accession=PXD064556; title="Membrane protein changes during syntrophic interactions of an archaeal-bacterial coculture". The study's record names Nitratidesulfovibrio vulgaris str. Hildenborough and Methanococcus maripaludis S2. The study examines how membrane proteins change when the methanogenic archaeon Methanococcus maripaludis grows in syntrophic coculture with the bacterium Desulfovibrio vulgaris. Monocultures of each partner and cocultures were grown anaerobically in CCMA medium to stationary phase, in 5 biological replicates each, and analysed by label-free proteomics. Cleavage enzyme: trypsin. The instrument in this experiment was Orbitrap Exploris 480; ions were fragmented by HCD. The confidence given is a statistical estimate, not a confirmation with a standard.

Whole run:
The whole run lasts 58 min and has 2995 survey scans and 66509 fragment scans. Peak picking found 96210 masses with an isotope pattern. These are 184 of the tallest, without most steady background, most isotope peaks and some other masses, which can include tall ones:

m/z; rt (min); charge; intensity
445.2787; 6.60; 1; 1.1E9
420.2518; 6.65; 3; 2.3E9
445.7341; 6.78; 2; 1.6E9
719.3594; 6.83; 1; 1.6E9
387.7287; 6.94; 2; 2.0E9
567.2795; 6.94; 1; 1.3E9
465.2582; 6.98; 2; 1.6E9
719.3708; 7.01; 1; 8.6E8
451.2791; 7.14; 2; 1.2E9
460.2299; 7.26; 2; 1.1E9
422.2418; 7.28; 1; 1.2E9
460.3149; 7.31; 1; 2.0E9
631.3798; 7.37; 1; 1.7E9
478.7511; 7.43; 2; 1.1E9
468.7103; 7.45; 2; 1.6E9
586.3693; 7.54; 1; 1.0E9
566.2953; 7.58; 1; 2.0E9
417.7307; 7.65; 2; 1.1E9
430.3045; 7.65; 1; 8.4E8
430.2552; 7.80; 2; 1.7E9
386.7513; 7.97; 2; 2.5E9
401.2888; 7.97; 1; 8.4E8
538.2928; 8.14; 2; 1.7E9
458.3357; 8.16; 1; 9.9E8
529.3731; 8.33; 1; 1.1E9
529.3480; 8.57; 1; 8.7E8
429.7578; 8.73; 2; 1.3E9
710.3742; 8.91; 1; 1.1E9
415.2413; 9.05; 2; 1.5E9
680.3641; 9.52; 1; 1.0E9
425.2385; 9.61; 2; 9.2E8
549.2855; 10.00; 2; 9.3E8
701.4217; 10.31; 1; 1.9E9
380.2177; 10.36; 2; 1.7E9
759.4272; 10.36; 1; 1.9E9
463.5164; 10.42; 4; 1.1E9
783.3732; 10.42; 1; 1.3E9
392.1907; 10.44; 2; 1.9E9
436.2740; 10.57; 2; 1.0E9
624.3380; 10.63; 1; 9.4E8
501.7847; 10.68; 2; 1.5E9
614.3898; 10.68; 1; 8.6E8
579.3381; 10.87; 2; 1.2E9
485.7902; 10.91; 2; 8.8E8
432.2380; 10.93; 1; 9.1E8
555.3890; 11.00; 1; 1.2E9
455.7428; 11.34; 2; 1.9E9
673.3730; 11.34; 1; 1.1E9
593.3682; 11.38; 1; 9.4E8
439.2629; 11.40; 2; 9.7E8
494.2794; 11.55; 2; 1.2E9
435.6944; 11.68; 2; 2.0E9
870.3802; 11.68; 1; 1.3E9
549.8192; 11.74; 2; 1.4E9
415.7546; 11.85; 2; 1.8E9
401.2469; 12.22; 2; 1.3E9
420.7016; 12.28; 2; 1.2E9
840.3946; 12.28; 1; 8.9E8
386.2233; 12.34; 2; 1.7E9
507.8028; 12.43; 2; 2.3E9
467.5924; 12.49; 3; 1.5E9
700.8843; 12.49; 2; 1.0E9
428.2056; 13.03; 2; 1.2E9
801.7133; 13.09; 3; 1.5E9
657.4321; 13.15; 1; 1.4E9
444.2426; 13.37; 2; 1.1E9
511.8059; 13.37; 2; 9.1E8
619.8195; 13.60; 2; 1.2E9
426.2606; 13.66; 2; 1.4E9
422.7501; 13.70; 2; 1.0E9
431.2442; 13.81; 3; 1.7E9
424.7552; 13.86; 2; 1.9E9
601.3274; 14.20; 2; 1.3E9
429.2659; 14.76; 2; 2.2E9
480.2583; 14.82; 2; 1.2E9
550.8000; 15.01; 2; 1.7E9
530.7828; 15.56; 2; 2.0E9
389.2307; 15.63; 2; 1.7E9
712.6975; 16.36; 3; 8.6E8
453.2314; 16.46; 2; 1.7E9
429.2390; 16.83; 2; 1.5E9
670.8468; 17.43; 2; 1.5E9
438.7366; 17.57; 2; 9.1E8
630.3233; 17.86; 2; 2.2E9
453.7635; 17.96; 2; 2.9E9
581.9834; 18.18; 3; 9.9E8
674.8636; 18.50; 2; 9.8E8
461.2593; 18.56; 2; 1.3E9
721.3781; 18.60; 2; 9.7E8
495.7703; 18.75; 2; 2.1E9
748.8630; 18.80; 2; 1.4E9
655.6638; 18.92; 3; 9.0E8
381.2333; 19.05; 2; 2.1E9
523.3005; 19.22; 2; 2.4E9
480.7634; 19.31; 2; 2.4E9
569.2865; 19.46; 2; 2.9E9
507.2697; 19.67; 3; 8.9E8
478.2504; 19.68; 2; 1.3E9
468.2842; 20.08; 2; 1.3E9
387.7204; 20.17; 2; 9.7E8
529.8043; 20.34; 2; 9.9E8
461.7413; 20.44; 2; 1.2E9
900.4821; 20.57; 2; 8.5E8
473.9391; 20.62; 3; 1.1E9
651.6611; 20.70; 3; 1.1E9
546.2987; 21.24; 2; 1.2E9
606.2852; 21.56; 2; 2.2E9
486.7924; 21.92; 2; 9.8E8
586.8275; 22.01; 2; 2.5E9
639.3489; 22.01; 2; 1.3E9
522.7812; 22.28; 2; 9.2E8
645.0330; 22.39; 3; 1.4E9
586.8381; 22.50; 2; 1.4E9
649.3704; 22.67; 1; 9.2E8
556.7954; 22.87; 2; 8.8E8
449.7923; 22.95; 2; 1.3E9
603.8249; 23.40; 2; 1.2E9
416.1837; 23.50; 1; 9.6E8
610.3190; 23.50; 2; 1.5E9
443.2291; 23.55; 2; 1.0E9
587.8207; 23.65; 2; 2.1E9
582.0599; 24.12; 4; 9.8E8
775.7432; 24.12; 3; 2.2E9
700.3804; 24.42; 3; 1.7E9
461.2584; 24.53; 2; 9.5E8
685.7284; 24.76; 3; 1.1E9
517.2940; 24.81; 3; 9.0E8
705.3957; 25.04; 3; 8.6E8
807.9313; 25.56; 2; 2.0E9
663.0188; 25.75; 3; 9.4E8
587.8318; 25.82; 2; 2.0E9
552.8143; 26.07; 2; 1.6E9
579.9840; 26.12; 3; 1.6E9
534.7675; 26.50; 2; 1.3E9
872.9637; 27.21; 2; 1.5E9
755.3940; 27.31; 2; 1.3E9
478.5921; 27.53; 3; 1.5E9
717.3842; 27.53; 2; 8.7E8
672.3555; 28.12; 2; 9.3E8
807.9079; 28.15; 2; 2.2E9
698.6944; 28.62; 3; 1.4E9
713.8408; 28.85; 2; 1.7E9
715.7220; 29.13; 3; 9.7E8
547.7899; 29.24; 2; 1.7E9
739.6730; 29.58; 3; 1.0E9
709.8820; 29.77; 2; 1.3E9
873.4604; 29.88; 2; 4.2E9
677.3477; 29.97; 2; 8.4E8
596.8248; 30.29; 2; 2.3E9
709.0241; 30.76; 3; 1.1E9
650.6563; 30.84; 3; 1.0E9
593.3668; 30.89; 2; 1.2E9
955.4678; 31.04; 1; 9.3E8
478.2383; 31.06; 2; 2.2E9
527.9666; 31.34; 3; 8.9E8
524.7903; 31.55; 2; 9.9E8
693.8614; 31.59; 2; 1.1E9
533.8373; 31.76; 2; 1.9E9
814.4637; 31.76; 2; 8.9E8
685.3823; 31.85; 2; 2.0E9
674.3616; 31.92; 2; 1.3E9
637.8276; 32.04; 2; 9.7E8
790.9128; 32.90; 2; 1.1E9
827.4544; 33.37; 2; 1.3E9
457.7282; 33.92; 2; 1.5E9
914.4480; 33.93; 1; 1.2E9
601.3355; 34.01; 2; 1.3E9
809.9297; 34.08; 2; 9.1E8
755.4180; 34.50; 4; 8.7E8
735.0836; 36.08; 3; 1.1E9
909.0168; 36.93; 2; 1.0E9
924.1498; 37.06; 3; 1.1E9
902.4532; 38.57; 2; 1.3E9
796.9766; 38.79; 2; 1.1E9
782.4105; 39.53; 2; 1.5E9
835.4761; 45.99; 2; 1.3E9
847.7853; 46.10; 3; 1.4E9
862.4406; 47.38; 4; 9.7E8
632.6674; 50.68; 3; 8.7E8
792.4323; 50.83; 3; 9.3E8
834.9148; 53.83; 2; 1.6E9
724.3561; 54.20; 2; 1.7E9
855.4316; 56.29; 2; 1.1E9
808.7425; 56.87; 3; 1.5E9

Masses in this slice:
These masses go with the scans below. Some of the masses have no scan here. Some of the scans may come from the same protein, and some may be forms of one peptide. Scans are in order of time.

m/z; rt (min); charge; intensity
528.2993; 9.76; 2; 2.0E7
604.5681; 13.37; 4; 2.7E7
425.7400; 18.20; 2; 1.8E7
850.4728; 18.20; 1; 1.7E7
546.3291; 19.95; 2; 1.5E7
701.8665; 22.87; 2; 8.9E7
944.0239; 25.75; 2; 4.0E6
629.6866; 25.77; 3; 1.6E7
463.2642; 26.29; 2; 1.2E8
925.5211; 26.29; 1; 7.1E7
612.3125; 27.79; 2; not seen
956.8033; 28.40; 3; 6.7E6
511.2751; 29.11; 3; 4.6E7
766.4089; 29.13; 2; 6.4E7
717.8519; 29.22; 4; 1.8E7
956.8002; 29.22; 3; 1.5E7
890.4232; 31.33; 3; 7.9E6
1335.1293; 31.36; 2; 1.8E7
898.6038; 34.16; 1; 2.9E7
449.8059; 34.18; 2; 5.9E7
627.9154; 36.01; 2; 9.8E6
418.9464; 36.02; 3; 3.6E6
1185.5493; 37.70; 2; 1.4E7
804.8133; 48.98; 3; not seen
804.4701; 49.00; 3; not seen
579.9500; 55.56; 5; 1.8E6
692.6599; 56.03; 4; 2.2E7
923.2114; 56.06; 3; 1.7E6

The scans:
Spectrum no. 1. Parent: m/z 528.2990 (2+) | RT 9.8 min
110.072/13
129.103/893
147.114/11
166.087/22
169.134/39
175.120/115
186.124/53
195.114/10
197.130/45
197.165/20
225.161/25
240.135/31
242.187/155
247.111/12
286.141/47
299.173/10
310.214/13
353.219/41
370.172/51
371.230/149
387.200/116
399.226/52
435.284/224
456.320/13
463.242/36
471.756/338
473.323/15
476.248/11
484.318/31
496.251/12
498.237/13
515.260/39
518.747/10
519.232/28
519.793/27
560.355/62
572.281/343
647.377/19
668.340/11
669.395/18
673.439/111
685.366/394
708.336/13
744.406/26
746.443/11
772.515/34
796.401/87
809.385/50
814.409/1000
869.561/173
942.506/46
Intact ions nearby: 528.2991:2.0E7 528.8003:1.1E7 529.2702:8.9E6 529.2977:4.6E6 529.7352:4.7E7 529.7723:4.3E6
Sequence: LKELGQPDR, 0.99
From: Hydroxylamine reductase (hcp, P31101, Nitratidesulfovibrio vulgaris)
Fragment ions:
mz,ion
175.120,y_1
225.161,b_2-NH3
242.187,b_2
299.173,int(LGQ)
353.219,b_3-H2O
370.172,y_3-NH3
371.230,b_3
387.200,y_3
456.320,a_4
463.242,y_8-NH3++
471.756,y_8++
484.318,b_4
498.237,y_4-NH3
515.260,y_4
572.281,y_5
668.340,y_6-NH3
669.395,b_6
685.366,y_6
796.401,y_7-H2O
814.409,y_7
942.506,y_8
Further peaks fit a co-eluting peptide: GKPVISGLKR (2+), giving b_2 186.124, y_4 473.323, y_5 560.355, y_6 673.439, y_8 869.561

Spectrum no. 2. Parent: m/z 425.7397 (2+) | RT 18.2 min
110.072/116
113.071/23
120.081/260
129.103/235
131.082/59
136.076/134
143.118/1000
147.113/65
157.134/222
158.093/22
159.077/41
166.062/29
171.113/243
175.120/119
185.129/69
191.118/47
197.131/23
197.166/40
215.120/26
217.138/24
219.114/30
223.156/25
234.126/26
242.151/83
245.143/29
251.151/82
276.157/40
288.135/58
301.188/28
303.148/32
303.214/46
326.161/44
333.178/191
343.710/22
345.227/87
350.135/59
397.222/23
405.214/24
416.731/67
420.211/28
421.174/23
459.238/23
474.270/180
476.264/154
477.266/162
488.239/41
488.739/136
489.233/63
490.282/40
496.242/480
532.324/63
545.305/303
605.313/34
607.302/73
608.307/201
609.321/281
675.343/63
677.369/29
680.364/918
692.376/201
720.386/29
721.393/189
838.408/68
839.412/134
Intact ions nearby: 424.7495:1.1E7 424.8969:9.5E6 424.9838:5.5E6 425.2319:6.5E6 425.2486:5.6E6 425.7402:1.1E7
Sequence: GIAIYGEK, 0.99
From: Hydroxylamine reductase (hcp, P31101, Nitratidesulfovibrio vulgaris)
Fragment ions:
mz,ion
129.103,y_1-H2O
136.076,imm Y
143.118,a_2
147.113,y_1
157.134,int(IA-CO)
171.113,b_2
185.129,int(IA)
242.151,b_3
276.157,y_2
333.178,y_3
350.135,int(YGE)
405.214,int(AIYG)
416.731,precursor-H2O++
496.242,y_4
609.321,y_5
680.364,y_6

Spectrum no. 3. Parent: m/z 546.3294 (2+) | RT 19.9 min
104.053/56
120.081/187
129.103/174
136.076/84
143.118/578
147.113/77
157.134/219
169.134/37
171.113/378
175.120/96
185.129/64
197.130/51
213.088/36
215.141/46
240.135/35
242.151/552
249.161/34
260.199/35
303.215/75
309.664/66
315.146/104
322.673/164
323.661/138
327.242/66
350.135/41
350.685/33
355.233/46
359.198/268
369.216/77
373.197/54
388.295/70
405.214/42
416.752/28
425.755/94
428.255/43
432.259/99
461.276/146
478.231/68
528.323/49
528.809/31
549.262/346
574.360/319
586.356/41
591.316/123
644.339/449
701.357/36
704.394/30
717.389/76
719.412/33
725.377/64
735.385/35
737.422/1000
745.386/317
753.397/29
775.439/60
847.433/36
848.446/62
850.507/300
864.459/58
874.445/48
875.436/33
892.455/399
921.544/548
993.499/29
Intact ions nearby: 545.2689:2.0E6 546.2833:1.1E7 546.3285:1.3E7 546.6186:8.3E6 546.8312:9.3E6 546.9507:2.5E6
Against scan 2, the neutral mass is about 241.18 Da heavier. Shared peaks include that scan's b_2, b_3 and y_1. Moved by the same mass: that scan's y_3 to 574.360 (y_5 here), y_4 to 737.422 (y_6 here), y_5 to 850.507 (y_7 here), y_6 to 921.544 (y_8 here).
Sequence: GIAIYGEKLK, 0.99
From: Hydroxylamine reductase (hcp, P31101, Nitratidesulfovibrio vulgaris)
Fragment ions:
mz,ion
129.103,y_1-H2O
136.076,imm Y
143.118,a_2
147.113,y_1
157.134,int(IA-CO)
171.113,b_2
185.129,int(IA)
242.151,b_3
260.199,y_2
327.242,a_4
350.135,int(YGE)
355.233,b_4
369.216,y_6++
388.295,y_3
405.214,int(AIYG)
416.752,y_7-H2O++
425.755,y_7++
428.255,int(GEKL)
461.276,y_8++
478.231,int(YGEK)
574.360,y_5
719.412,y_6-H2O
737.422,y_6
850.507,y_7
921.544,y_8
Further peaks fit a co-eluting peptide: MFRNPVFTPDEKR (3+), giving y_1 175.120, y_2 303.215, y_3 432.259, b_4 549.262, y_5 644.339, b_6 745.386, b_7 892.455, b_8 993.499

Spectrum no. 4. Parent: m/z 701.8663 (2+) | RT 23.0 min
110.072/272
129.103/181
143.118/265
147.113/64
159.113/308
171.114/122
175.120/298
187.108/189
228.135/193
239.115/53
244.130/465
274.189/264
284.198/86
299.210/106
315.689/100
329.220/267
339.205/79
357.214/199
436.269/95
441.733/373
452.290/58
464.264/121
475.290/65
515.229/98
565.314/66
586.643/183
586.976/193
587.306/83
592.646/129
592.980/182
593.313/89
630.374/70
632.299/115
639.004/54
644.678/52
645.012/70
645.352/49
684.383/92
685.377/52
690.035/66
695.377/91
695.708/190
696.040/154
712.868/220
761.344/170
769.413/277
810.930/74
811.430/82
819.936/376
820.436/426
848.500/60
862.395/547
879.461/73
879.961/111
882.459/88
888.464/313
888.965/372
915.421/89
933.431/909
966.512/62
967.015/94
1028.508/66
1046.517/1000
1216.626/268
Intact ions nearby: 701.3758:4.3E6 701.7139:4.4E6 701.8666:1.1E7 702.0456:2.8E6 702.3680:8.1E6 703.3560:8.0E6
Sequence: SVGILATENEDVR, 0.99
From: Hydroxylamine reductase (hcp, P31101, Nitratidesulfovibrio vulgaris)
Fragment ions:
mz,ion
159.113,a_2
175.120,y_1
187.108,b_2
244.130,b_3
274.189,y_2
284.198,int(GIL)
329.220,a_4
339.205,b_4-H2O
357.214,b_4
452.290,b_5-H2O
632.299,y_5
761.344,y_6
862.395,y_7
915.421,y_8-H2O
933.431,y_8
1028.508,y_9-H2O
1046.517,y_9
1216.626,y_11
Further peaks fit a co-eluting peptide: GLGVHTLGILSGDHDEAVRR (3+), giving b_2 171.114, b_3 228.135, b_5 464.264, b_6 565.314, y_5 630.374, b_9 848.500, y_7 882.459

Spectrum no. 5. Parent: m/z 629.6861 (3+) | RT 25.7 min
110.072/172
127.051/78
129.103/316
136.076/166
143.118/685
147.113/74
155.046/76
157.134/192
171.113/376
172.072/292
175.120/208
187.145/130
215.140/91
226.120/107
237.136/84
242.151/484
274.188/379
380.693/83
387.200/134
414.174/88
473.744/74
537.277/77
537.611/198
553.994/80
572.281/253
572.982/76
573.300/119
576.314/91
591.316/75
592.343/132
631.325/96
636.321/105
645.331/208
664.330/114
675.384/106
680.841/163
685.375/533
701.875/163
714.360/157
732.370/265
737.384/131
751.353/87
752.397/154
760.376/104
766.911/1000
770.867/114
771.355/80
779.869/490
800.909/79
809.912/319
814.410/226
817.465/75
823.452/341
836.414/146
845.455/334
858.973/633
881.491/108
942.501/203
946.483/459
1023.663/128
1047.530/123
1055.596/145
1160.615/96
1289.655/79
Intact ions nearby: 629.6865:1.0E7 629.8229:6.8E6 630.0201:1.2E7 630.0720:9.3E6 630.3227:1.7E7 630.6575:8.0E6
Compared with scan 3, this peptide measures about 795.39 Da heavier. Shared peaks include scan 3's b_2 and b_3. Shifted by that mass, divided by the ion's charge: scan 3's y_1 to 942.501 (y_8 here), y_2 to 1055.596 (y_9 here), y_6++ to 766.911 (y_13++ here), y_7++ to 823.452 (y_14++ here), y_8++ to 858.973 (y_15++ here).
Sequence: GIAIYGEKLKELGQPDR, 0.99
From: Hydroxylamine reductase (hcp, P31101, Nitratidesulfovibrio vulgaris)
Fragment ions:
mz,ion
136.076,imm Y
143.118,a_2
171.113,b_2
175.120,y_1
226.120,int(QP)
242.151,b_3
387.200,y_3
572.281,y_5
572.982,y_15+++
592.343,y_10++
766.911,y_13++
814.410,y_7
823.452,y_14++
858.973,y_15++
942.501,y_8
1055.596,y_9

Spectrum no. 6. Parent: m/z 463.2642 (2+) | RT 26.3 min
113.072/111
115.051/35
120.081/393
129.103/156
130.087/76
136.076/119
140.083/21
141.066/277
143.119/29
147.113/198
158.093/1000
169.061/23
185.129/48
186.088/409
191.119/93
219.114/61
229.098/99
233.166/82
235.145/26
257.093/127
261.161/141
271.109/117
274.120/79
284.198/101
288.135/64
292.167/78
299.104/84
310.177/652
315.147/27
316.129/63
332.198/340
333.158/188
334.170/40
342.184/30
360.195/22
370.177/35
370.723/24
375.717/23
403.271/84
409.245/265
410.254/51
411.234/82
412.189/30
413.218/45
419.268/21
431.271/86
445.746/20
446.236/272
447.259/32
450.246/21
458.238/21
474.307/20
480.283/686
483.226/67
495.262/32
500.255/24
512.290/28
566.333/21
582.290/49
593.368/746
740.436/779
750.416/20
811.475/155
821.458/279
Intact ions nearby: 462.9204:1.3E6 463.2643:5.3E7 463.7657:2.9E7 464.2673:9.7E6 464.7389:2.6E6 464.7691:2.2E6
Sequence: NAFLAVYK, 0.99
From: Hydroxylamine reductase (hcp, P31101, Nitratidesulfovibrio vulgaris)
Fragment ions:
mz,ion
120.081,imm F
129.103,y_1-H2O
130.087,y_1-NH3
136.076,imm Y
147.113,y_1
158.093,a_2
169.061,b_2-NH3
185.129,int(LA)
186.088,b_2
191.119,int(AF-CO)
219.114,int(AF)
233.166,int(FL-CO)
261.161,int(FL)
284.198,int(LAV)
292.167,y_2-H2O
310.177,y_2
315.147,b_3-H2O
316.129,b_3-NH3
332.198,int(AFL)
333.158,b_3
370.723,y_6++
409.245,y_3
446.236,b_4
447.259,int(LAVY)
480.283,y_4
500.255,b_5-NH3
593.368,y_5
740.436,y_6
811.475,y_7

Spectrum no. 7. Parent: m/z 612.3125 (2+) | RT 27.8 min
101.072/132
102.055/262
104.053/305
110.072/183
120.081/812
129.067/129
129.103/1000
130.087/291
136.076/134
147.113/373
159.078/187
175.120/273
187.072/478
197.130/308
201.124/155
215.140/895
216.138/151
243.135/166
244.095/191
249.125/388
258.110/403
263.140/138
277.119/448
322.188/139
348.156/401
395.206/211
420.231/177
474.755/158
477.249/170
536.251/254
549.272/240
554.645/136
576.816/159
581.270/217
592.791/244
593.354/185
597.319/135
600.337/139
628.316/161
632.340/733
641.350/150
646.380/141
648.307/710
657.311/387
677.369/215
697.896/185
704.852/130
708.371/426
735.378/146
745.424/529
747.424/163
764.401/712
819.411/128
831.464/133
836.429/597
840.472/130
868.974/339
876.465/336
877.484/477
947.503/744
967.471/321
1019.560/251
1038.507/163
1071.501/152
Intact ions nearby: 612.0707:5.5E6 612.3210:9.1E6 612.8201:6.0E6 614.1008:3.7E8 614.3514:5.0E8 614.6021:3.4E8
Sequence: FEAMISEGLAR, 0.99
From: Hydroxylamine reductase (hcp, P31101, Nitratidesulfovibrio vulgaris)
Fragment ions:
mz,ion
102.055,imm E
104.053,imm M
120.081,imm F
175.120,y_1
249.125,a_2
277.119,b_2
348.156,b_3
632.340,y_6
745.424,y_7
876.465,y_8
947.503,y_9
Further peaks fit a co-eluting peptide: ELADKTHGFAGADLAALSKEAAMK (4+), giving y_1 147.113, b_2 243.135, y_4 420.231, y_5 549.272, y_6 677.369, y_7 764.401, y_8 877.484, y_10 1019.560

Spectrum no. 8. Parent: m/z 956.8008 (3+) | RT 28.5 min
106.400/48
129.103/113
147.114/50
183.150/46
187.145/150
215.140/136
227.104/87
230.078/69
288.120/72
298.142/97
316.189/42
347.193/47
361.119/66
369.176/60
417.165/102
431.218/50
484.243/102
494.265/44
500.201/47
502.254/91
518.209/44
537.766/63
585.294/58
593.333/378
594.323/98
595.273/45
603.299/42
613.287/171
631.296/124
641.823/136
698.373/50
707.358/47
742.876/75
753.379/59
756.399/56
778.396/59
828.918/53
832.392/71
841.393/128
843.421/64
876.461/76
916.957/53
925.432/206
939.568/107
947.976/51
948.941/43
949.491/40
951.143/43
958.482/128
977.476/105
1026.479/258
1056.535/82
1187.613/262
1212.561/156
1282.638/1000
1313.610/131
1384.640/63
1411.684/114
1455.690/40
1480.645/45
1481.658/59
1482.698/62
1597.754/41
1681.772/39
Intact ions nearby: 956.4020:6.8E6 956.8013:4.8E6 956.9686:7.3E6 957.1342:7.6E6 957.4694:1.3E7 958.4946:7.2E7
Sequence: AKNGKDFSEPLPEAATWTGDSTAFAEK, 0.99
From: Hydroxylamine reductase (hcp, P31101, Nitratidesulfovibrio vulgaris)
Fragment ions:
mz,ion
129.103,y_1-H2O
147.114,y_1
298.142,int(PEA)
347.193,y_3
369.176,int(PEAA)
494.265,y_4
537.766,b_10++
707.358,b_13++
742.876,b_14++
753.379,y_7
778.396,b_15++
828.918,b_16++
832.392,y_16-H2O++
841.393,y_16++
925.432,y_9
977.476,b_9
1026.479,y_10
1187.613,b_11
1212.561,y_11
1313.610,y_12
1384.640,y_13
1455.690,y_14
1681.772,y_16

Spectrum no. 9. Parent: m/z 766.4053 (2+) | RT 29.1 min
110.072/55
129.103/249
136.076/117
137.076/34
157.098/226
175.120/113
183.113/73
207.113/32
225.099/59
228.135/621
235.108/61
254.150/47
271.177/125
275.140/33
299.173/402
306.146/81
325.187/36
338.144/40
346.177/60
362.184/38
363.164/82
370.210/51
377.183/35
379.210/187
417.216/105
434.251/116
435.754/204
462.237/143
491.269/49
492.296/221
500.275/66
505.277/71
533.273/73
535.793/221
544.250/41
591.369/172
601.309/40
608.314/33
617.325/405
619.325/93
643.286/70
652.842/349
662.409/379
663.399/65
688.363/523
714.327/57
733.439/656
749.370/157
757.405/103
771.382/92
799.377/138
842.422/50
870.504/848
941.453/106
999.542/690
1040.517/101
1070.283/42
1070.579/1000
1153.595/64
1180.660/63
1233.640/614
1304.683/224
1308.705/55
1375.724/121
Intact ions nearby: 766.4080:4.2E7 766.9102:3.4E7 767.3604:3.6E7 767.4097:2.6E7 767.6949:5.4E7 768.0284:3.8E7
Sequence: GVAAYAEHAAVLGFR, 0.99
From: Hydroxylamine reductase (hcp, P31101, Nitratidesulfovibrio vulgaris)
Fragment ions:
mz,ion
110.072,imm H
129.103,a_2
136.076,imm Y
157.098,b_2
175.120,y_1
207.113,int(AY-CO)
228.135,b_3
235.108,int(AY)
271.177,a_4
299.173,b_4
306.146,int(AAY)
362.184,y_3-NH3
377.183,int(AAYA)
379.210,y_3
435.754,y_8++
462.237,b_5
491.269,y_9-H2O++
492.296,y_4
500.275,y_9++
505.277,a_6
533.273,b_6
535.793,y_10++
591.369,y_5
608.314,y_11-H2O++
617.325,y_11++
652.842,y_12++
688.363,y_13++
733.439,y_7
757.405,precursor-H2O++
771.382,a_8
799.377,b_8
870.504,y_8
941.453,b_10
999.542,y_9
1040.517,b_11
1070.579,y_10
1153.595,b_12
1233.640,y_11
1304.683,y_12
1375.724,y_13

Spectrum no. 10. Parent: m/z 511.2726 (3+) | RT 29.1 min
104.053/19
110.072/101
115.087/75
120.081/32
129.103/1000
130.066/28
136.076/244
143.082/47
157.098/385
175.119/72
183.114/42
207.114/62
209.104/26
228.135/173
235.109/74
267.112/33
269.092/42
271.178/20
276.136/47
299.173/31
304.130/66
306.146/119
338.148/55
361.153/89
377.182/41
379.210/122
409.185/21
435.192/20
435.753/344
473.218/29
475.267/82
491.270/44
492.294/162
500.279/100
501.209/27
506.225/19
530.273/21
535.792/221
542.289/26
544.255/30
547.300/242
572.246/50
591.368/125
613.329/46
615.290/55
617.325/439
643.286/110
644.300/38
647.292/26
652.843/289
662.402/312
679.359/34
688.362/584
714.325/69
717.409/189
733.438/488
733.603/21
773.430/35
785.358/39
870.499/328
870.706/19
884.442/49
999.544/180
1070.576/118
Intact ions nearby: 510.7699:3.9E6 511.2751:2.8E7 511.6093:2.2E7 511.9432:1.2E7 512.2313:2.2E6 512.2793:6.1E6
The same neutral mass as scan 9, at another charge and at about the same time. The peaks in common include that scan's y_8++, y_9, y_9++, y_10, y_10++, y_11++, y_12++ and y_13++.
Sequence: GVAAYAEHAAVLGFR, 0.99
From: Hydroxylamine reductase (hcp, P31101, Nitratidesulfovibrio vulgaris)
Fragment ions:
mz,ion
110.072,imm H
115.087,int(AA-CO)
120.081,imm F
129.103,a_2
136.076,imm Y
143.082,int(AA)
157.098,b_2
175.119,y_1
207.114,int(AY-CO)
209.104,int(HA)
228.135,b_3
235.109,int(AY)
267.112,int(EH)
271.178,a_4
299.173,b_4
306.146,int(AAY)
338.148,int(AEH)
377.182,int(AAYA)
379.210,y_3
409.185,int(AEHA)
435.192,int(AYAE)
435.753,y_8++
475.267,y_4-NH3
491.270,y_9-H2O++
492.294,y_4
500.279,y_9++
501.209,int(YAEH)
535.792,y_10++
591.368,y_5
617.325,y_11++
644.300,b_7-H2O
652.843,y_12++
662.402,y_6
688.362,y_13++
733.438,y_7
870.499,y_8
999.544,y_9
1070.576,y_10

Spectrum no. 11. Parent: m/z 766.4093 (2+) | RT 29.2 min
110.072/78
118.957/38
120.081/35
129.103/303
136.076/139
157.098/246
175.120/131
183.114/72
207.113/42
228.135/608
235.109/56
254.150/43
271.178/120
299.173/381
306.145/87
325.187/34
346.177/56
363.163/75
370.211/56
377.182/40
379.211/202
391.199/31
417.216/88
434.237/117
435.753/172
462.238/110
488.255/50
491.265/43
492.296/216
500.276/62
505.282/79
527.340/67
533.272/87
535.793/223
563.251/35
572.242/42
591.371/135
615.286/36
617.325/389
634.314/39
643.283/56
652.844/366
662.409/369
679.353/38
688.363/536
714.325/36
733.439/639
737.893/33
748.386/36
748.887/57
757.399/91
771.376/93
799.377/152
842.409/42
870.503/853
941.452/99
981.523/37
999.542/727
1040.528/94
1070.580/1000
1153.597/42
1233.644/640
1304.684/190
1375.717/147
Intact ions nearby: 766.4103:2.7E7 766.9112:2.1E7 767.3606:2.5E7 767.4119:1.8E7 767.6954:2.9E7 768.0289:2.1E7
The same precursor as scan 9 and at about the same time. Shared peaks include scan 9's y_10, y_10++, y_11, y_11++, y_12, y_12++, y_13 and y_13++.
Sequence: GVAAYAEHAAVLGFR, 0.99
From: Hydroxylamine reductase (hcp, P31101, Nitratidesulfovibrio vulgaris)
Fragment ions:
mz,ion
110.072,imm H
120.081,imm F
129.103,a_2
136.076,imm Y
157.098,b_2
175.120,y_1
207.113,int(AY-CO)
228.135,b_3
235.109,int(AY)
271.178,a_4
299.173,b_4
306.145,int(AAY)
377.182,int(AAYA)
379.211,y_3
435.753,y_8++
462.238,b_5
491.265,y_9-H2O++
492.296,y_4
500.276,y_9++
505.282,a_6
533.272,b_6
535.793,y_10++
617.325,y_11++
652.844,y_12++
679.353,b_14++
688.363,y_13++
733.439,y_7
737.893,y_14++
757.399,precursor-H2O++
799.377,b_8
870.503,y_8
941.452,b_10
981.523,y_9-H2O
999.542,y_9
1040.528,b_11
1070.580,y_10
1153.597,b_12
1233.644,y_11
1304.684,y_12
1375.717,y_13

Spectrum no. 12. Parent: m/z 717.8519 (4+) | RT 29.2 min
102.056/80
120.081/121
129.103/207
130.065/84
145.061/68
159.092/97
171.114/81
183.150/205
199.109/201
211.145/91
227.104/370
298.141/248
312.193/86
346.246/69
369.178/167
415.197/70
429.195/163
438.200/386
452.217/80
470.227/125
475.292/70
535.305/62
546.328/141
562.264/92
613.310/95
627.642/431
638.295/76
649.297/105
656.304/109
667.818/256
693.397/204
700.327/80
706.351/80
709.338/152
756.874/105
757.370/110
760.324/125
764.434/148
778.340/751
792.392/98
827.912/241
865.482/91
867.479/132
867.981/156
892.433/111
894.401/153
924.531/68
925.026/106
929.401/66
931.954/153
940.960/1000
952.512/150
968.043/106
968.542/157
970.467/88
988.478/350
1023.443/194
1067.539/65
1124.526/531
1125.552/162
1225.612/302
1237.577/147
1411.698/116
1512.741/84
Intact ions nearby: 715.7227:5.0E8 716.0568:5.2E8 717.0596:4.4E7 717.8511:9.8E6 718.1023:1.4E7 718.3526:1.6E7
Sequence: NGKDFSEPLPEAATWTGDSTAFAEKAK, 0.99
From: Hydroxylamine reductase (hcp, P31101, Nitratidesulfovibrio vulgaris)
Fragment ions:
mz,ion
102.056,imm E
120.081,imm F
129.103,y_1-H2O
159.092,imm W
183.150,int(PL-CO)
199.109,int(EP-CO)
211.145,int(PL)
227.104,int(EP)
298.141,int(PEA)
346.246,y_3
369.178,int(PEAA)
415.197,b_4
429.195,b_8-H2O++
438.200,b_8++
470.227,int(PEAAT)
475.292,y_4
546.328,y_5
562.264,b_5
613.310,y_12++
627.642,y_18+++
649.297,b_6
656.304,int(PEAATW)
693.397,y_6
706.351,y_13++
756.874,y_14++
757.370,y_14++ isotope
760.324,b_7-H2O
764.434,y_7
778.340,b_7
792.392,y_15++
827.912,y_16++
865.482,y_8
892.433,y_17++
931.954,y_18-H2O++
940.960,y_18++
952.512,y_9
970.467,b_9-H2O
988.478,b_9
1067.539,y_10
1225.612,y_12
1411.698,y_13
1512.741,y_14

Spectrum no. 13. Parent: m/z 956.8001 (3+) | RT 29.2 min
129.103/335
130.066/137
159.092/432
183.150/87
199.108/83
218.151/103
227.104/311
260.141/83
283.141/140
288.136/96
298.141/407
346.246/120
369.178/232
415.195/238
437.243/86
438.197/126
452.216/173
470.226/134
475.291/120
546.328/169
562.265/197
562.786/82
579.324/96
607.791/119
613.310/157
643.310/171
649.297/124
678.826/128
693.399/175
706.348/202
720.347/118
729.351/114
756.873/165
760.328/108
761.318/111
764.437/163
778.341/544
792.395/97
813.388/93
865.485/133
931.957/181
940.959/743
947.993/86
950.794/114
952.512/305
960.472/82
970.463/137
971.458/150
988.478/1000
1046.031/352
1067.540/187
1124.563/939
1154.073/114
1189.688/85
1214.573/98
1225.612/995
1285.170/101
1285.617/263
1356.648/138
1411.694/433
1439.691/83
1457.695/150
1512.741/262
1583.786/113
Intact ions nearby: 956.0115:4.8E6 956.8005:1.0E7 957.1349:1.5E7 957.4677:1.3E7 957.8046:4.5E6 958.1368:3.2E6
The same neutral mass as scan 12, at another charge and at about the same time. Shared peaks include that scan's y_12, y_12++, y_13, y_13++, y_14, y_14++, y_15++ and y_18++.
Sequence: NGKDFSEPLPEAATWTGDSTAFAEKAK, 0.99
From: Hydroxylamine reductase (hcp, P31101, Nitratidesulfovibrio vulgaris)
Fragment ions:
mz,ion
129.103,y_1-H2O
159.092,imm W
199.108,int(EP-CO)
218.151,y_2
227.104,int(EP)
260.141,int(TW-CO)
283.141,b_3-NH3
288.136,int(TW)
298.141,int(PEA)
346.246,y_3
369.178,int(PEAA)
415.195,b_4
437.243,int(EPLP)
438.197,b_8++
470.226,int(PEAAT)
475.291,y_4
546.328,y_5
562.265,b_5
562.786,y_11++
607.791,b_11++
613.310,y_12++
643.310,b_12++
649.297,b_6
678.826,b_13++
693.399,y_6
706.348,y_13++
720.347,b_14-H2O++
729.351,b_14++
756.873,y_14++
760.328,b_7-H2O
761.318,b_7-NH3
764.437,y_7
778.341,b_7
792.395,y_15++
813.388,b_15-H2O++
865.485,y_8
931.957,y_18-H2O++
940.959,y_18++
950.794,precursor-H2O+++
952.512,y_9
970.463,b_9-H2O
971.458,b_9-NH3
988.478,b_9
1046.031,y_20++
1067.540,y_10
1124.563,y_11
1154.073,y_22++
1214.573,b_11
1225.612,y_12
1285.617,b_12
1356.648,b_13
1411.694,y_13
1439.691,b_14-H2O
1457.695,b_14
1512.741,y_14
1583.786,y_15

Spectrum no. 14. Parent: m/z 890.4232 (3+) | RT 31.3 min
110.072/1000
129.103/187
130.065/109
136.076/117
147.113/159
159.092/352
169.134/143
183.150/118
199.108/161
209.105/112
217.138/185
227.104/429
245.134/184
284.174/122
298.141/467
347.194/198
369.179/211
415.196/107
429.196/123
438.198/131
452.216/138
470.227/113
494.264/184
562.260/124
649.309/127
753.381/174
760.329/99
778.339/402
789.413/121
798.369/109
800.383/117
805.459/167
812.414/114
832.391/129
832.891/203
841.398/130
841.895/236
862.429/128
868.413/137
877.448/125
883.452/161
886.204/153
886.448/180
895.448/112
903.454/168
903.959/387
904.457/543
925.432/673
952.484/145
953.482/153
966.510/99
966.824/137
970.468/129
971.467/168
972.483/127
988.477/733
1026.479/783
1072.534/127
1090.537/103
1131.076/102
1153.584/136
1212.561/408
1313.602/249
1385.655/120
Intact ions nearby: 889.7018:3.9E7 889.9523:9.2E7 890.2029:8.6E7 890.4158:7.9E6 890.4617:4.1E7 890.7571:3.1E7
Compared with scan 13, this peptide measures about 199.13 Da lighter. The peaks in common include that scan's b_4, b_5, b_7, b_8++ and b_9. Shifted by that mass: scan 13's y_3 to 147.113 (y_1 here), y_5 to 347.194 (y_3 here), y_6 to 494.264 (y_4 here), y_9 to 753.381 (y_7 here), y_10 to 868.413 (y_8 here).
Sequence: NGKDFSEPLPEAATWTGDSTAFAEK, 0.99
From: Hydroxylamine reductase (hcp, P31101, Nitratidesulfovibrio vulgaris)
Fragment ions:
mz,ion
129.103,y_1-H2O
147.113,y_1
159.092,imm W
199.108,int(EP-CO)
227.104,int(EP)
298.141,int(PEA)
347.194,y_3
369.179,int(PEAA)
415.196,b_4
429.196,b_8-H2O++
438.198,b_8++
470.227,int(PEAAT)
494.264,y_4
562.260,b_5
753.381,y_7
760.329,b_7-H2O
778.339,b_7
832.391,y_16-H2O++
832.891,y_16-H2O++ isotope
841.398,y_16++
841.895,y_16++ isotope
868.413,y_8
925.432,y_9
970.468,b_9-H2O
988.477,b_9
1026.479,y_10
1212.561,y_11
1313.602,y_12

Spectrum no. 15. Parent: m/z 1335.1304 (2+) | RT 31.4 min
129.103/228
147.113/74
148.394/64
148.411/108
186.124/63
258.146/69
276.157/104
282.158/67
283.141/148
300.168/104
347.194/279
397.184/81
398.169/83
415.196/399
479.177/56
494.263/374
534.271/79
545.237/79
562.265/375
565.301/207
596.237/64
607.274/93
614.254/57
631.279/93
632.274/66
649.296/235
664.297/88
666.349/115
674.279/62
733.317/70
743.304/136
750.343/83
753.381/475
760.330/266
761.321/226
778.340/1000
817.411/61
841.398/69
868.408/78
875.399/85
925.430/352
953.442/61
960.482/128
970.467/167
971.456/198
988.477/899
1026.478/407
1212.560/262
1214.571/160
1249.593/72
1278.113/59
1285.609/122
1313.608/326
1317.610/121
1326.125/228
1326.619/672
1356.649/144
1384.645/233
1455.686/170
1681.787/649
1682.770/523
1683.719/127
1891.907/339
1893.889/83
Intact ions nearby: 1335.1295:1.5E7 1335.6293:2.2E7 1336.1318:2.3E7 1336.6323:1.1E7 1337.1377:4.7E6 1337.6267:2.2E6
The same neutral mass as scan 14, at another charge and at about the same time. Shared peaks include that scan's y_4, y_7, y_8, y_9, y_10, y_11, y_12 and y_16++.
Sequence: NGKDFSEPLPEAATWTGDSTAFAEK, 0.99
From: Hydroxylamine reductase (hcp, P31101, Nitratidesulfovibrio vulgaris)
Fragment ions:
mz,ion
129.103,y_1-H2O
147.113,y_1
186.124,int(GK)
258.146,y_2-H2O
276.157,y_2
282.158,b_3-H2O
283.141,b_3-NH3
300.168,b_3
347.194,y_3
397.184,b_4-H2O
398.169,b_4-NH3
415.196,b_4
479.177,int(DFSE)
494.263,y_4
534.271,a_5
545.237,b_5-NH3
562.265,b_5
565.301,y_5
632.274,b_6-NH3
649.296,b_6
666.349,y_6
750.343,a_7
753.381,y_7
760.330,b_7-H2O
778.340,b_7
841.398,y_16++
868.408,y_8
875.399,b_8
925.430,y_9
960.482,a_9
970.467,b_9-H2O
971.456,b_9-NH3
988.477,b_9
1026.478,y_10
1212.560,y_11
1214.571,b_11
1249.593,y_23++
1278.113,y_24++
1285.609,b_12
1313.608,y_12
1326.125,precursor-H2O++
1326.619,precursor-NH3++
1356.649,b_13
1384.645,y_13
1455.686,y_14
1681.787,y_16
1891.907,y_18

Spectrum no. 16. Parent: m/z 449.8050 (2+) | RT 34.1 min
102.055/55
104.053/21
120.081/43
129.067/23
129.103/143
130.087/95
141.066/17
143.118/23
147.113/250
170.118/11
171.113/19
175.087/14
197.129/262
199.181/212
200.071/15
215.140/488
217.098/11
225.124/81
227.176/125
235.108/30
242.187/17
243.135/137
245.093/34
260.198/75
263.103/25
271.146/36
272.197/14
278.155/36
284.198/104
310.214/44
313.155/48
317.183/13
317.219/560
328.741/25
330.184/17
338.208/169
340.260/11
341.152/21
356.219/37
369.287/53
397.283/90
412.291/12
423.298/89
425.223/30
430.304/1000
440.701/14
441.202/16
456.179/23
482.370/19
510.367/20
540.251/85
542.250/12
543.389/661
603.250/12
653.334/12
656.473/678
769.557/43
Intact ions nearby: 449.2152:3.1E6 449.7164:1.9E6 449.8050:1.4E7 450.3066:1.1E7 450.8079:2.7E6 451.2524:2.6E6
Sequence: ELLIIGLK, 0.99
From: Hydroxylamine reductase (hcp, P31101, Nitratidesulfovibrio vulgaris)
Fragment ions:
mz,ion
102.055,a_1
129.103,y_1-H2O
130.087,y_1-NH3
143.118,int(IG-CO)
147.113,y_1
171.113,int(IG)
199.181,int(LL-CO)
215.140,a_2
225.124,b_2-H2O
227.176,int(LL)
242.187,y_2-H2O
243.135,b_2
260.198,y_2
272.197,y_5++
284.198,int(IIG)
317.219,y_3
328.741,y_6++
338.208,b_3-H2O
340.260,int(LLI)
356.219,b_3
397.283,int(LIIG)
412.291,y_4-H2O
430.304,y_4
543.389,y_5
656.473,y_6
769.557,y_7

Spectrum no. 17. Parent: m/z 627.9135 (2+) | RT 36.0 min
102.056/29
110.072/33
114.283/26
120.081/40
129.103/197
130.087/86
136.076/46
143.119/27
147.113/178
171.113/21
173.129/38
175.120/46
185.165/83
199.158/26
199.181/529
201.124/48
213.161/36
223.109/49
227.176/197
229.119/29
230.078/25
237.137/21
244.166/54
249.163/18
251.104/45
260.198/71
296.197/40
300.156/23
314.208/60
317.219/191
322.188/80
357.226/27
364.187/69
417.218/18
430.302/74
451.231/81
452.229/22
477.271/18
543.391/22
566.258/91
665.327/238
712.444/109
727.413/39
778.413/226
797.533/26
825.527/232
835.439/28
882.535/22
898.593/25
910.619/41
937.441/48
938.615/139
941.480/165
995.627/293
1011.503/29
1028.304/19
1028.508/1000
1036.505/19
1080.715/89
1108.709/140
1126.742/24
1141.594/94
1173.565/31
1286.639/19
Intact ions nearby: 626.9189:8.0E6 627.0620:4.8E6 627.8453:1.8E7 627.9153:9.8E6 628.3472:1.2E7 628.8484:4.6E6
Relative to scan 16, the neutral mass is about 356.22 Da heavier. Recurring here: scan 16's y_1, y_2, y_3, y_4 and y_5. Shifted by that mass: scan 16's b_3 to 712.444 (b_6 here).
Sequence: SLRELLIIGLK, 0.99
From: Hydroxylamine reductase (hcp, P31101, Nitratidesulfovibrio vulgaris)
Fragment ions:
mz,ion
102.056,imm E
129.103,y_1-H2O
130.087,y_1-NH3
147.113,y_1
173.129,a_2
201.124,b_2
260.198,y_2
317.219,y_3
357.226,b_3
430.302,y_4
543.391,y_5
712.444,b_6
797.533,a_7
825.527,b_7
898.593,y_8
938.615,b_8
995.627,b_9
1080.715,a_10
1108.709,b_10
Further peaks fit a co-eluting peptide: IISYLVDEFR (2+), giving y_1 175.120, b_2 227.176, b_3 314.208, y_2 322.188, y_3 451.231, b_4 477.271, y_4 566.258, y_5 665.327, y_6 778.413, y_7 941.480, y_8 1028.508, y_9 1141.594

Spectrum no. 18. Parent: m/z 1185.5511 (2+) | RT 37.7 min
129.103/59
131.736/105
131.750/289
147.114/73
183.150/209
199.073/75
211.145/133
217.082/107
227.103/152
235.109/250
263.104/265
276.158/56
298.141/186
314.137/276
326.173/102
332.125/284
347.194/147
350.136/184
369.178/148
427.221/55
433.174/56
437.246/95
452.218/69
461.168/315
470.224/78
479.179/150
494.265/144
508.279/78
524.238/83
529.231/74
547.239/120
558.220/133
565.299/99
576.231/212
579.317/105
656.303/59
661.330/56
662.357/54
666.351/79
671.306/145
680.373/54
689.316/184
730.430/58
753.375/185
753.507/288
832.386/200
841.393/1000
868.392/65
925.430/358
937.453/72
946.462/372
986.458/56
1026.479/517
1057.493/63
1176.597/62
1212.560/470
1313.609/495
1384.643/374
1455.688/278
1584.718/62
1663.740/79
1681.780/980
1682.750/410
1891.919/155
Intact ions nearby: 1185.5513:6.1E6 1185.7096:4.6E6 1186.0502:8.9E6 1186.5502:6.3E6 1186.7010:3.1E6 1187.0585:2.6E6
Compared with scan 15, the neutral mass is about 299.16 Da lighter. Recurring here: that scan's y_10, y_11, y_12, y_13, y_14, y_16, y_16++ and y_18. Shifted by that mass: scan 15's b_5 to 263.104 (b_2 here), b_6 to 350.136 (b_3 here), b_7 to 479.179 (b_4 here), b_8 to 576.231 (b_5 here), b_9 to 689.316 (b_6 here).
Sequence: DFSEPLPEAATWTGDSTAFAEK, 0.99
From: Hydroxylamine reductase (hcp, P31101, Nitratidesulfovibrio vulgaris)
Fragment ions:
mz,ion
129.103,y_1-H2O
147.114,y_1
183.150,int(PL-CO)
199.073,int(SE-H2O)
211.145,int(PL)
217.082,int(SE)
227.103,int(EP)
235.109,a_2
263.104,b_2
276.158,y_2
298.141,int(PEA)
314.137,int(SEP)
332.125,b_3-H2O
347.194,y_3
350.136,b_3
369.178,int(PEAA)
427.221,int(SEPL)
461.168,b_4-H2O
470.224,int(PEAAT)
479.179,b_4
494.265,y_4
508.279,int(PLPEA)
558.220,b_5-H2O
565.299,y_5
576.231,b_5
579.317,int(PLPEAA)
656.303,int(PEAATW)
666.351,y_6
671.306,b_6-H2O
689.316,b_6
753.375,y_7
832.386,y_16-H2O++
841.393,y_16++
925.430,y_9
937.453,y_18-H2O++
946.462,y_18++
986.458,b_9
1026.479,y_10
1057.493,b_10
1212.560,y_11
1313.609,y_12
1384.643,y_13
1455.688,y_14
1584.718,y_15
1681.780,y_16
1891.919,y_18

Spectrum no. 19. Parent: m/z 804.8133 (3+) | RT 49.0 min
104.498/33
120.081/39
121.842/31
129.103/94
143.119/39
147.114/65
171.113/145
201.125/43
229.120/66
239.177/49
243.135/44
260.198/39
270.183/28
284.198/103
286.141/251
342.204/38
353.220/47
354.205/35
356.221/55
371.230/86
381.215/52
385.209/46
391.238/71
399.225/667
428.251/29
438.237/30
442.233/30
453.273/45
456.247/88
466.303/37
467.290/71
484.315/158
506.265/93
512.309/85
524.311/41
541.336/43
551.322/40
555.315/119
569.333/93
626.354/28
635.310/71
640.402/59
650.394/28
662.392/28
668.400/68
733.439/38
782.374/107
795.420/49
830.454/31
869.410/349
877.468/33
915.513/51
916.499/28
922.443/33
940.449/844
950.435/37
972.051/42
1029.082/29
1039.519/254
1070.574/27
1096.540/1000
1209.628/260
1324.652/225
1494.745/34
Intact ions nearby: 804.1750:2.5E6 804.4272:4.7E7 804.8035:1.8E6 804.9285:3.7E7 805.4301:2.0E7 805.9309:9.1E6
Sequence: ELLIIGLKGVAAYAEHAAVLGFR isolated at M+1, 0.65
From: Hydroxylamine reductase (hcp, P31101, Nitratidesulfovibrio vulgaris), if the peptide is right
Fragment ions:
mz,ion
120.081,imm F
243.135,b_2
356.221,b_3
662.392,y_6
733.439,y_7
830.454,y_16++
915.513,y_18++
972.051,y_19++
1070.574,y_10

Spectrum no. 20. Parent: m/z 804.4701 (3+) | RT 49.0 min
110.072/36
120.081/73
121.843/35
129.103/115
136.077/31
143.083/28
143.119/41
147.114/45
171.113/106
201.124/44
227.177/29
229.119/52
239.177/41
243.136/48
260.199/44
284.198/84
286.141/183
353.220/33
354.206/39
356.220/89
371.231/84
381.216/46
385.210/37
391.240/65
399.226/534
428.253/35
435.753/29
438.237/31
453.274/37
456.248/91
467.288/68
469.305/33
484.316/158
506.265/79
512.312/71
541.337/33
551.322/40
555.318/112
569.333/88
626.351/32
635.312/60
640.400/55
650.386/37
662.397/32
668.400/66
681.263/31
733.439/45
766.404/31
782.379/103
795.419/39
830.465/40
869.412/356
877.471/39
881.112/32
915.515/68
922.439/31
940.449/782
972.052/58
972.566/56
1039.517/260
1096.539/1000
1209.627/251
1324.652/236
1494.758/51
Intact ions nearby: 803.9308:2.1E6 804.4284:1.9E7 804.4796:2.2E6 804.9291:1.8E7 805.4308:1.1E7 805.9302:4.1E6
Relative to scan 10, this peptide measures about 879.59 Da heavier. Recurring here: scan 10's y_6, y_7 and y_8++.
Sequence: ELLIIGLKGVAAYAEHAAVLGFR, 0.90
From: Hydroxylamine reductase (hcp, P31101, Nitratidesulfovibrio vulgaris)
Fragment ions:
mz,ion
110.072,imm H
120.081,imm F
136.077,imm Y
243.136,b_2
356.220,b_3
435.753,y_8++
469.305,b_4
662.397,y_6
733.439,y_7
766.404,y_15++
830.465,y_16++
915.515,y_18++
972.052,y_19++
Further peaks fit a co-eluting peptide: LGLDLGVASFEDMLK (2+), giving y_1 147.114, b_2 171.113, y_2 260.199, b_3 284.198, y_3 391.240, b_4 399.226, y_4 506.265, b_5 512.312, b_6 569.333, y_5 635.312, b_7 668.400, y_6 782.379, y_7 869.412, y_8 940.449, y_9 1039.517, y_10 1096.539, y_11 1209.627, y_12 1324.652, y_14 1494.758

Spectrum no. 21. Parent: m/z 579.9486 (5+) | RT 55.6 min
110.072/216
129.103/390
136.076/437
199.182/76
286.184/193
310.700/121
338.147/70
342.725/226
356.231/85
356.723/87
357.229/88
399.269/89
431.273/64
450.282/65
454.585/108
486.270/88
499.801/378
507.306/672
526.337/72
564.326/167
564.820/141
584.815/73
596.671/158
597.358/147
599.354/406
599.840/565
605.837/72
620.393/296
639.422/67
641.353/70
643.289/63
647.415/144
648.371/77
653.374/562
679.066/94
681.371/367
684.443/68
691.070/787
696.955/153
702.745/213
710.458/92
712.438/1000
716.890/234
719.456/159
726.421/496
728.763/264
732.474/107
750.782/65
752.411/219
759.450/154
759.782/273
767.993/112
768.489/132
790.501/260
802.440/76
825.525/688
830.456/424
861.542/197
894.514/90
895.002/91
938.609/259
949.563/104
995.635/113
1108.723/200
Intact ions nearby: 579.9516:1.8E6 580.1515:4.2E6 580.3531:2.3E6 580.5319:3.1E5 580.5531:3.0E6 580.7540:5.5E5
Relative to scan 17, the neutral mass is about 1640.89 Da heavier. Shared peaks include that scan's b_3, b_6, b_7, b_8, b_9 and b_10.
Sequence: SLRELLIIGLKGVAAYAEHAAVLGFRK, 0.99
From: Hydroxylamine reductase (hcp, P31101, Nitratidesulfovibrio vulgaris)
Fragment ions:
mz,ion
110.072,imm H
129.103,y_1-H2O
136.076,imm Y
310.700,y_5++
338.147,int(AEH)
356.231,int(GLKG)
356.723,b_6++
357.229,b_3
431.273,y_8++
450.282,y_3
454.585,y_12+++
486.270,b_4
499.801,y_9++
507.306,y_4
564.326,y_10++
596.671,y_17+++
599.354,b_5
599.840,y_11++
620.393,y_5
647.415,b_12++
653.374,y_19+++
679.066,b_19+++
681.371,y_12++
684.443,a_6
691.070,y_20+++
696.955,b_13++
702.745,b_20+++
712.438,b_6
716.890,y_13++
719.456,y_6
726.421,b_21+++
728.763,y_21+++
732.474,b_14++
752.411,y_14++
759.450,b_22+++
759.782,b_22+++ isotope
767.993,b_15++
768.489,b_15++ isotope
790.501,y_7
825.525,b_7
830.456,y_16++
861.542,y_8
894.514,y_17++
938.609,b_8
949.563,b_18++
995.635,b_9
1108.723,b_10

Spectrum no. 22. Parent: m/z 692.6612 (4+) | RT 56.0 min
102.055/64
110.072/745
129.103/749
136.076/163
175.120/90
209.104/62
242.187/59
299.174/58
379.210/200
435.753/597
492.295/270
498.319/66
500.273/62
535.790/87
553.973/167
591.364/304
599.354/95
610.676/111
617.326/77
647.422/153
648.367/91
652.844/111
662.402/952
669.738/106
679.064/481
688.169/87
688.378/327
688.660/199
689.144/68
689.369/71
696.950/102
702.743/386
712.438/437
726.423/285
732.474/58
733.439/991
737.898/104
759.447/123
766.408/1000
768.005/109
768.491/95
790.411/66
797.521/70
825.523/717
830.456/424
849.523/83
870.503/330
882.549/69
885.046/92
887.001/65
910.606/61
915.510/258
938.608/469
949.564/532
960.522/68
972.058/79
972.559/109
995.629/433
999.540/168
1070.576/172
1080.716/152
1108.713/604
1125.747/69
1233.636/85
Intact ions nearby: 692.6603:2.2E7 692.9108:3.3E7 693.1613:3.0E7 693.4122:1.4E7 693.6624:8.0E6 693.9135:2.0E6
Against scan 21, this peptide measures about 128.09 Da lighter. Shared peaks include that scan's b_12++, b_13++, b_14++, b_18++, b_19+++, b_20+++, b_21+++ and b_22+++. Shifted by that mass: scan 21's y_4 to 379.210 (y_3 here), y_5 to 492.295 (y_4 here), y_6 to 591.364 (y_5 here), y_7 to 662.402 (y_6 here), y_8 to 733.439 (y_7 here).
Sequence: SLRELLIIGLKGVAAYAEHAAVLGFR, 0.99
From: Hydroxylamine reductase (hcp, P31101, Nitratidesulfovibrio vulgaris)
Fragment ions:
mz,ion
102.055,imm E
110.072,imm H
136.076,imm Y
175.120,y_1
209.104,int(HA)
242.187,int(LK)
299.174,int(GVAA)
379.210,y_3
435.753,y_8++
492.295,y_4
498.319,b_9++
500.273,y_9++
535.790,y_10++
553.973,y_16+++
591.364,y_5
599.354,b_5
610.676,y_18+++
617.326,y_11++
647.422,b_12++
648.367,y_19+++
652.844,y_12++
662.402,y_6
679.064,b_19+++
696.950,b_13++
702.743,b_20+++
712.438,b_6
726.423,b_21+++
732.474,b_14++
733.439,y_7
737.898,y_14++
759.447,b_22+++
766.408,y_15++
825.523,b_7
830.456,y_16++
849.523,b_16++
870.503,y_8
885.046,b_17++
887.001,y_17++
915.510,y_18++
938.608,b_8
949.564,b_18++
972.058,y_19++
972.559,y_19++ isotope
995.629,b_9
999.540,y_9
1070.576,y_10
1080.716,a_10
1108.713,b_10
1233.636,y_11

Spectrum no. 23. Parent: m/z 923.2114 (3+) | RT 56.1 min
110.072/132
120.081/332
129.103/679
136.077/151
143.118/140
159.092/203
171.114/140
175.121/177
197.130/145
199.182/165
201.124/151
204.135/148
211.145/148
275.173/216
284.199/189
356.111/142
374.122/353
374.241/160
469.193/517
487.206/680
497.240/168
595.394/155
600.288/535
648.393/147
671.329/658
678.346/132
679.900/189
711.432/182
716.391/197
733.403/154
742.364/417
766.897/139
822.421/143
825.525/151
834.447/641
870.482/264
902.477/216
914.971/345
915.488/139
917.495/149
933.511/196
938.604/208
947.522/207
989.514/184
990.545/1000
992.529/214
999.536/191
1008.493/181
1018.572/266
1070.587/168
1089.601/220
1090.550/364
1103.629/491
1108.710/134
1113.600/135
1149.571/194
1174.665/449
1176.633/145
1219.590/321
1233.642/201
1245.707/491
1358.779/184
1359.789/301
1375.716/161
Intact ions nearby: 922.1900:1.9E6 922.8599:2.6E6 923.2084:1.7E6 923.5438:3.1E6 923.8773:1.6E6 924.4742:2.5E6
Same neutral mass as scan 22, in a different charge state and at about the same time. Shared peaks include scan 22's b_7, b_8, b_10, y_1, y_9, y_10 and y_11.
Sequence: SLRELLIIGLKGVAAYAEHAAVLGFR, 0.90
From: Hydroxylamine reductase (hcp, P31101, Nitratidesulfovibrio vulgaris)
Fragment ions:
mz,ion
110.072,imm H
120.081,imm F
136.077,imm Y
175.121,y_1
201.124,b_2
825.525,b_7
870.482,y_8
915.488,y_18++
938.604,b_8
999.536,y_9
1070.587,y_10
1108.710,b_10
1233.642,y_11
1375.716,y_13

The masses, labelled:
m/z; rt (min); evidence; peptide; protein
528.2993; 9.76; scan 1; LKELGQPDR; hcp
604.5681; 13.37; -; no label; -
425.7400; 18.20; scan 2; GIAIYGEK; hcp
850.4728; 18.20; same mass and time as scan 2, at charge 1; GIAIYGEK; hcp
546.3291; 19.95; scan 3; GIAIYGEKLK; hcp
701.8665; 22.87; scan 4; SVGILATENEDVR; hcp
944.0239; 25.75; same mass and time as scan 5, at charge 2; GIAIYGEKLKELGQPDR; hcp
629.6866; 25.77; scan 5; GIAIYGEKLKELGQPDR; hcp
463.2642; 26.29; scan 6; NAFLAVYK; hcp
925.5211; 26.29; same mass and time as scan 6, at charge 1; NAFLAVYK; hcp
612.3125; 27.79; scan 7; FEAMISEGLAR; hcp
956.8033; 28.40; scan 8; AKNGKDFSEPLPEAATWTGDSTAFAEK; hcp
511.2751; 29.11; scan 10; GVAAYAEHAAVLGFR; hcp
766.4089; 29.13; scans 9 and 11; GVAAYAEHAAVLGFR; hcp
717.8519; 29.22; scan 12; NGKDFSEPLPEAATWTGDSTAFAEKAK; hcp
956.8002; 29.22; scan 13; NGKDFSEPLPEAATWTGDSTAFAEKAK; hcp
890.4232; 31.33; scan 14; NGKDFSEPLPEAATWTGDSTAFAEK; hcp
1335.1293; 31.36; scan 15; NGKDFSEPLPEAATWTGDSTAFAEK; hcp
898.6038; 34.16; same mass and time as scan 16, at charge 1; ELLIIGLK; hcp
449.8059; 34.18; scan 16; ELLIIGLK; hcp
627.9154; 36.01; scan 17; SLRELLIIGLK; hcp
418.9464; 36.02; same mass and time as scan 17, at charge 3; SLRELLIIGLK; hcp
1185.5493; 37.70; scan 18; DFSEPLPEAATWTGDSTAFAEK; hcp
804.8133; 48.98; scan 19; ELLIIGLKGVAAYAEHAAVLGFR isolated at M+1 (uncertain); hcp, if the peptide is right
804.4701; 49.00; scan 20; ELLIIGLKGVAAYAEHAAVLGFR; hcp
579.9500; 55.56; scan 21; SLRELLIIGLKGVAAYAEHAAVLGFRK; hcp
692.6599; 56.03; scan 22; SLRELLIIGLKGVAAYAEHAAVLGFR; hcp
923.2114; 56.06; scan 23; SLRELLIIGLKGVAAYAEHAAVLGFR; hcp

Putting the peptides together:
- Scans 1, 2, 3, 4, 5, 6, 7, 8, 9, 10, 11, 12, 13, 14, 15, 16, 17, 18, 20, 21, 22 and 23: 17 peptides of Hydroxylamine reductase (hcp, P31101, Nitratidesulfovibrio vulgaris). These scans cover residues 40-56, 80-90 and 96-172 of its 553 residues. Scan 19 may belong here too.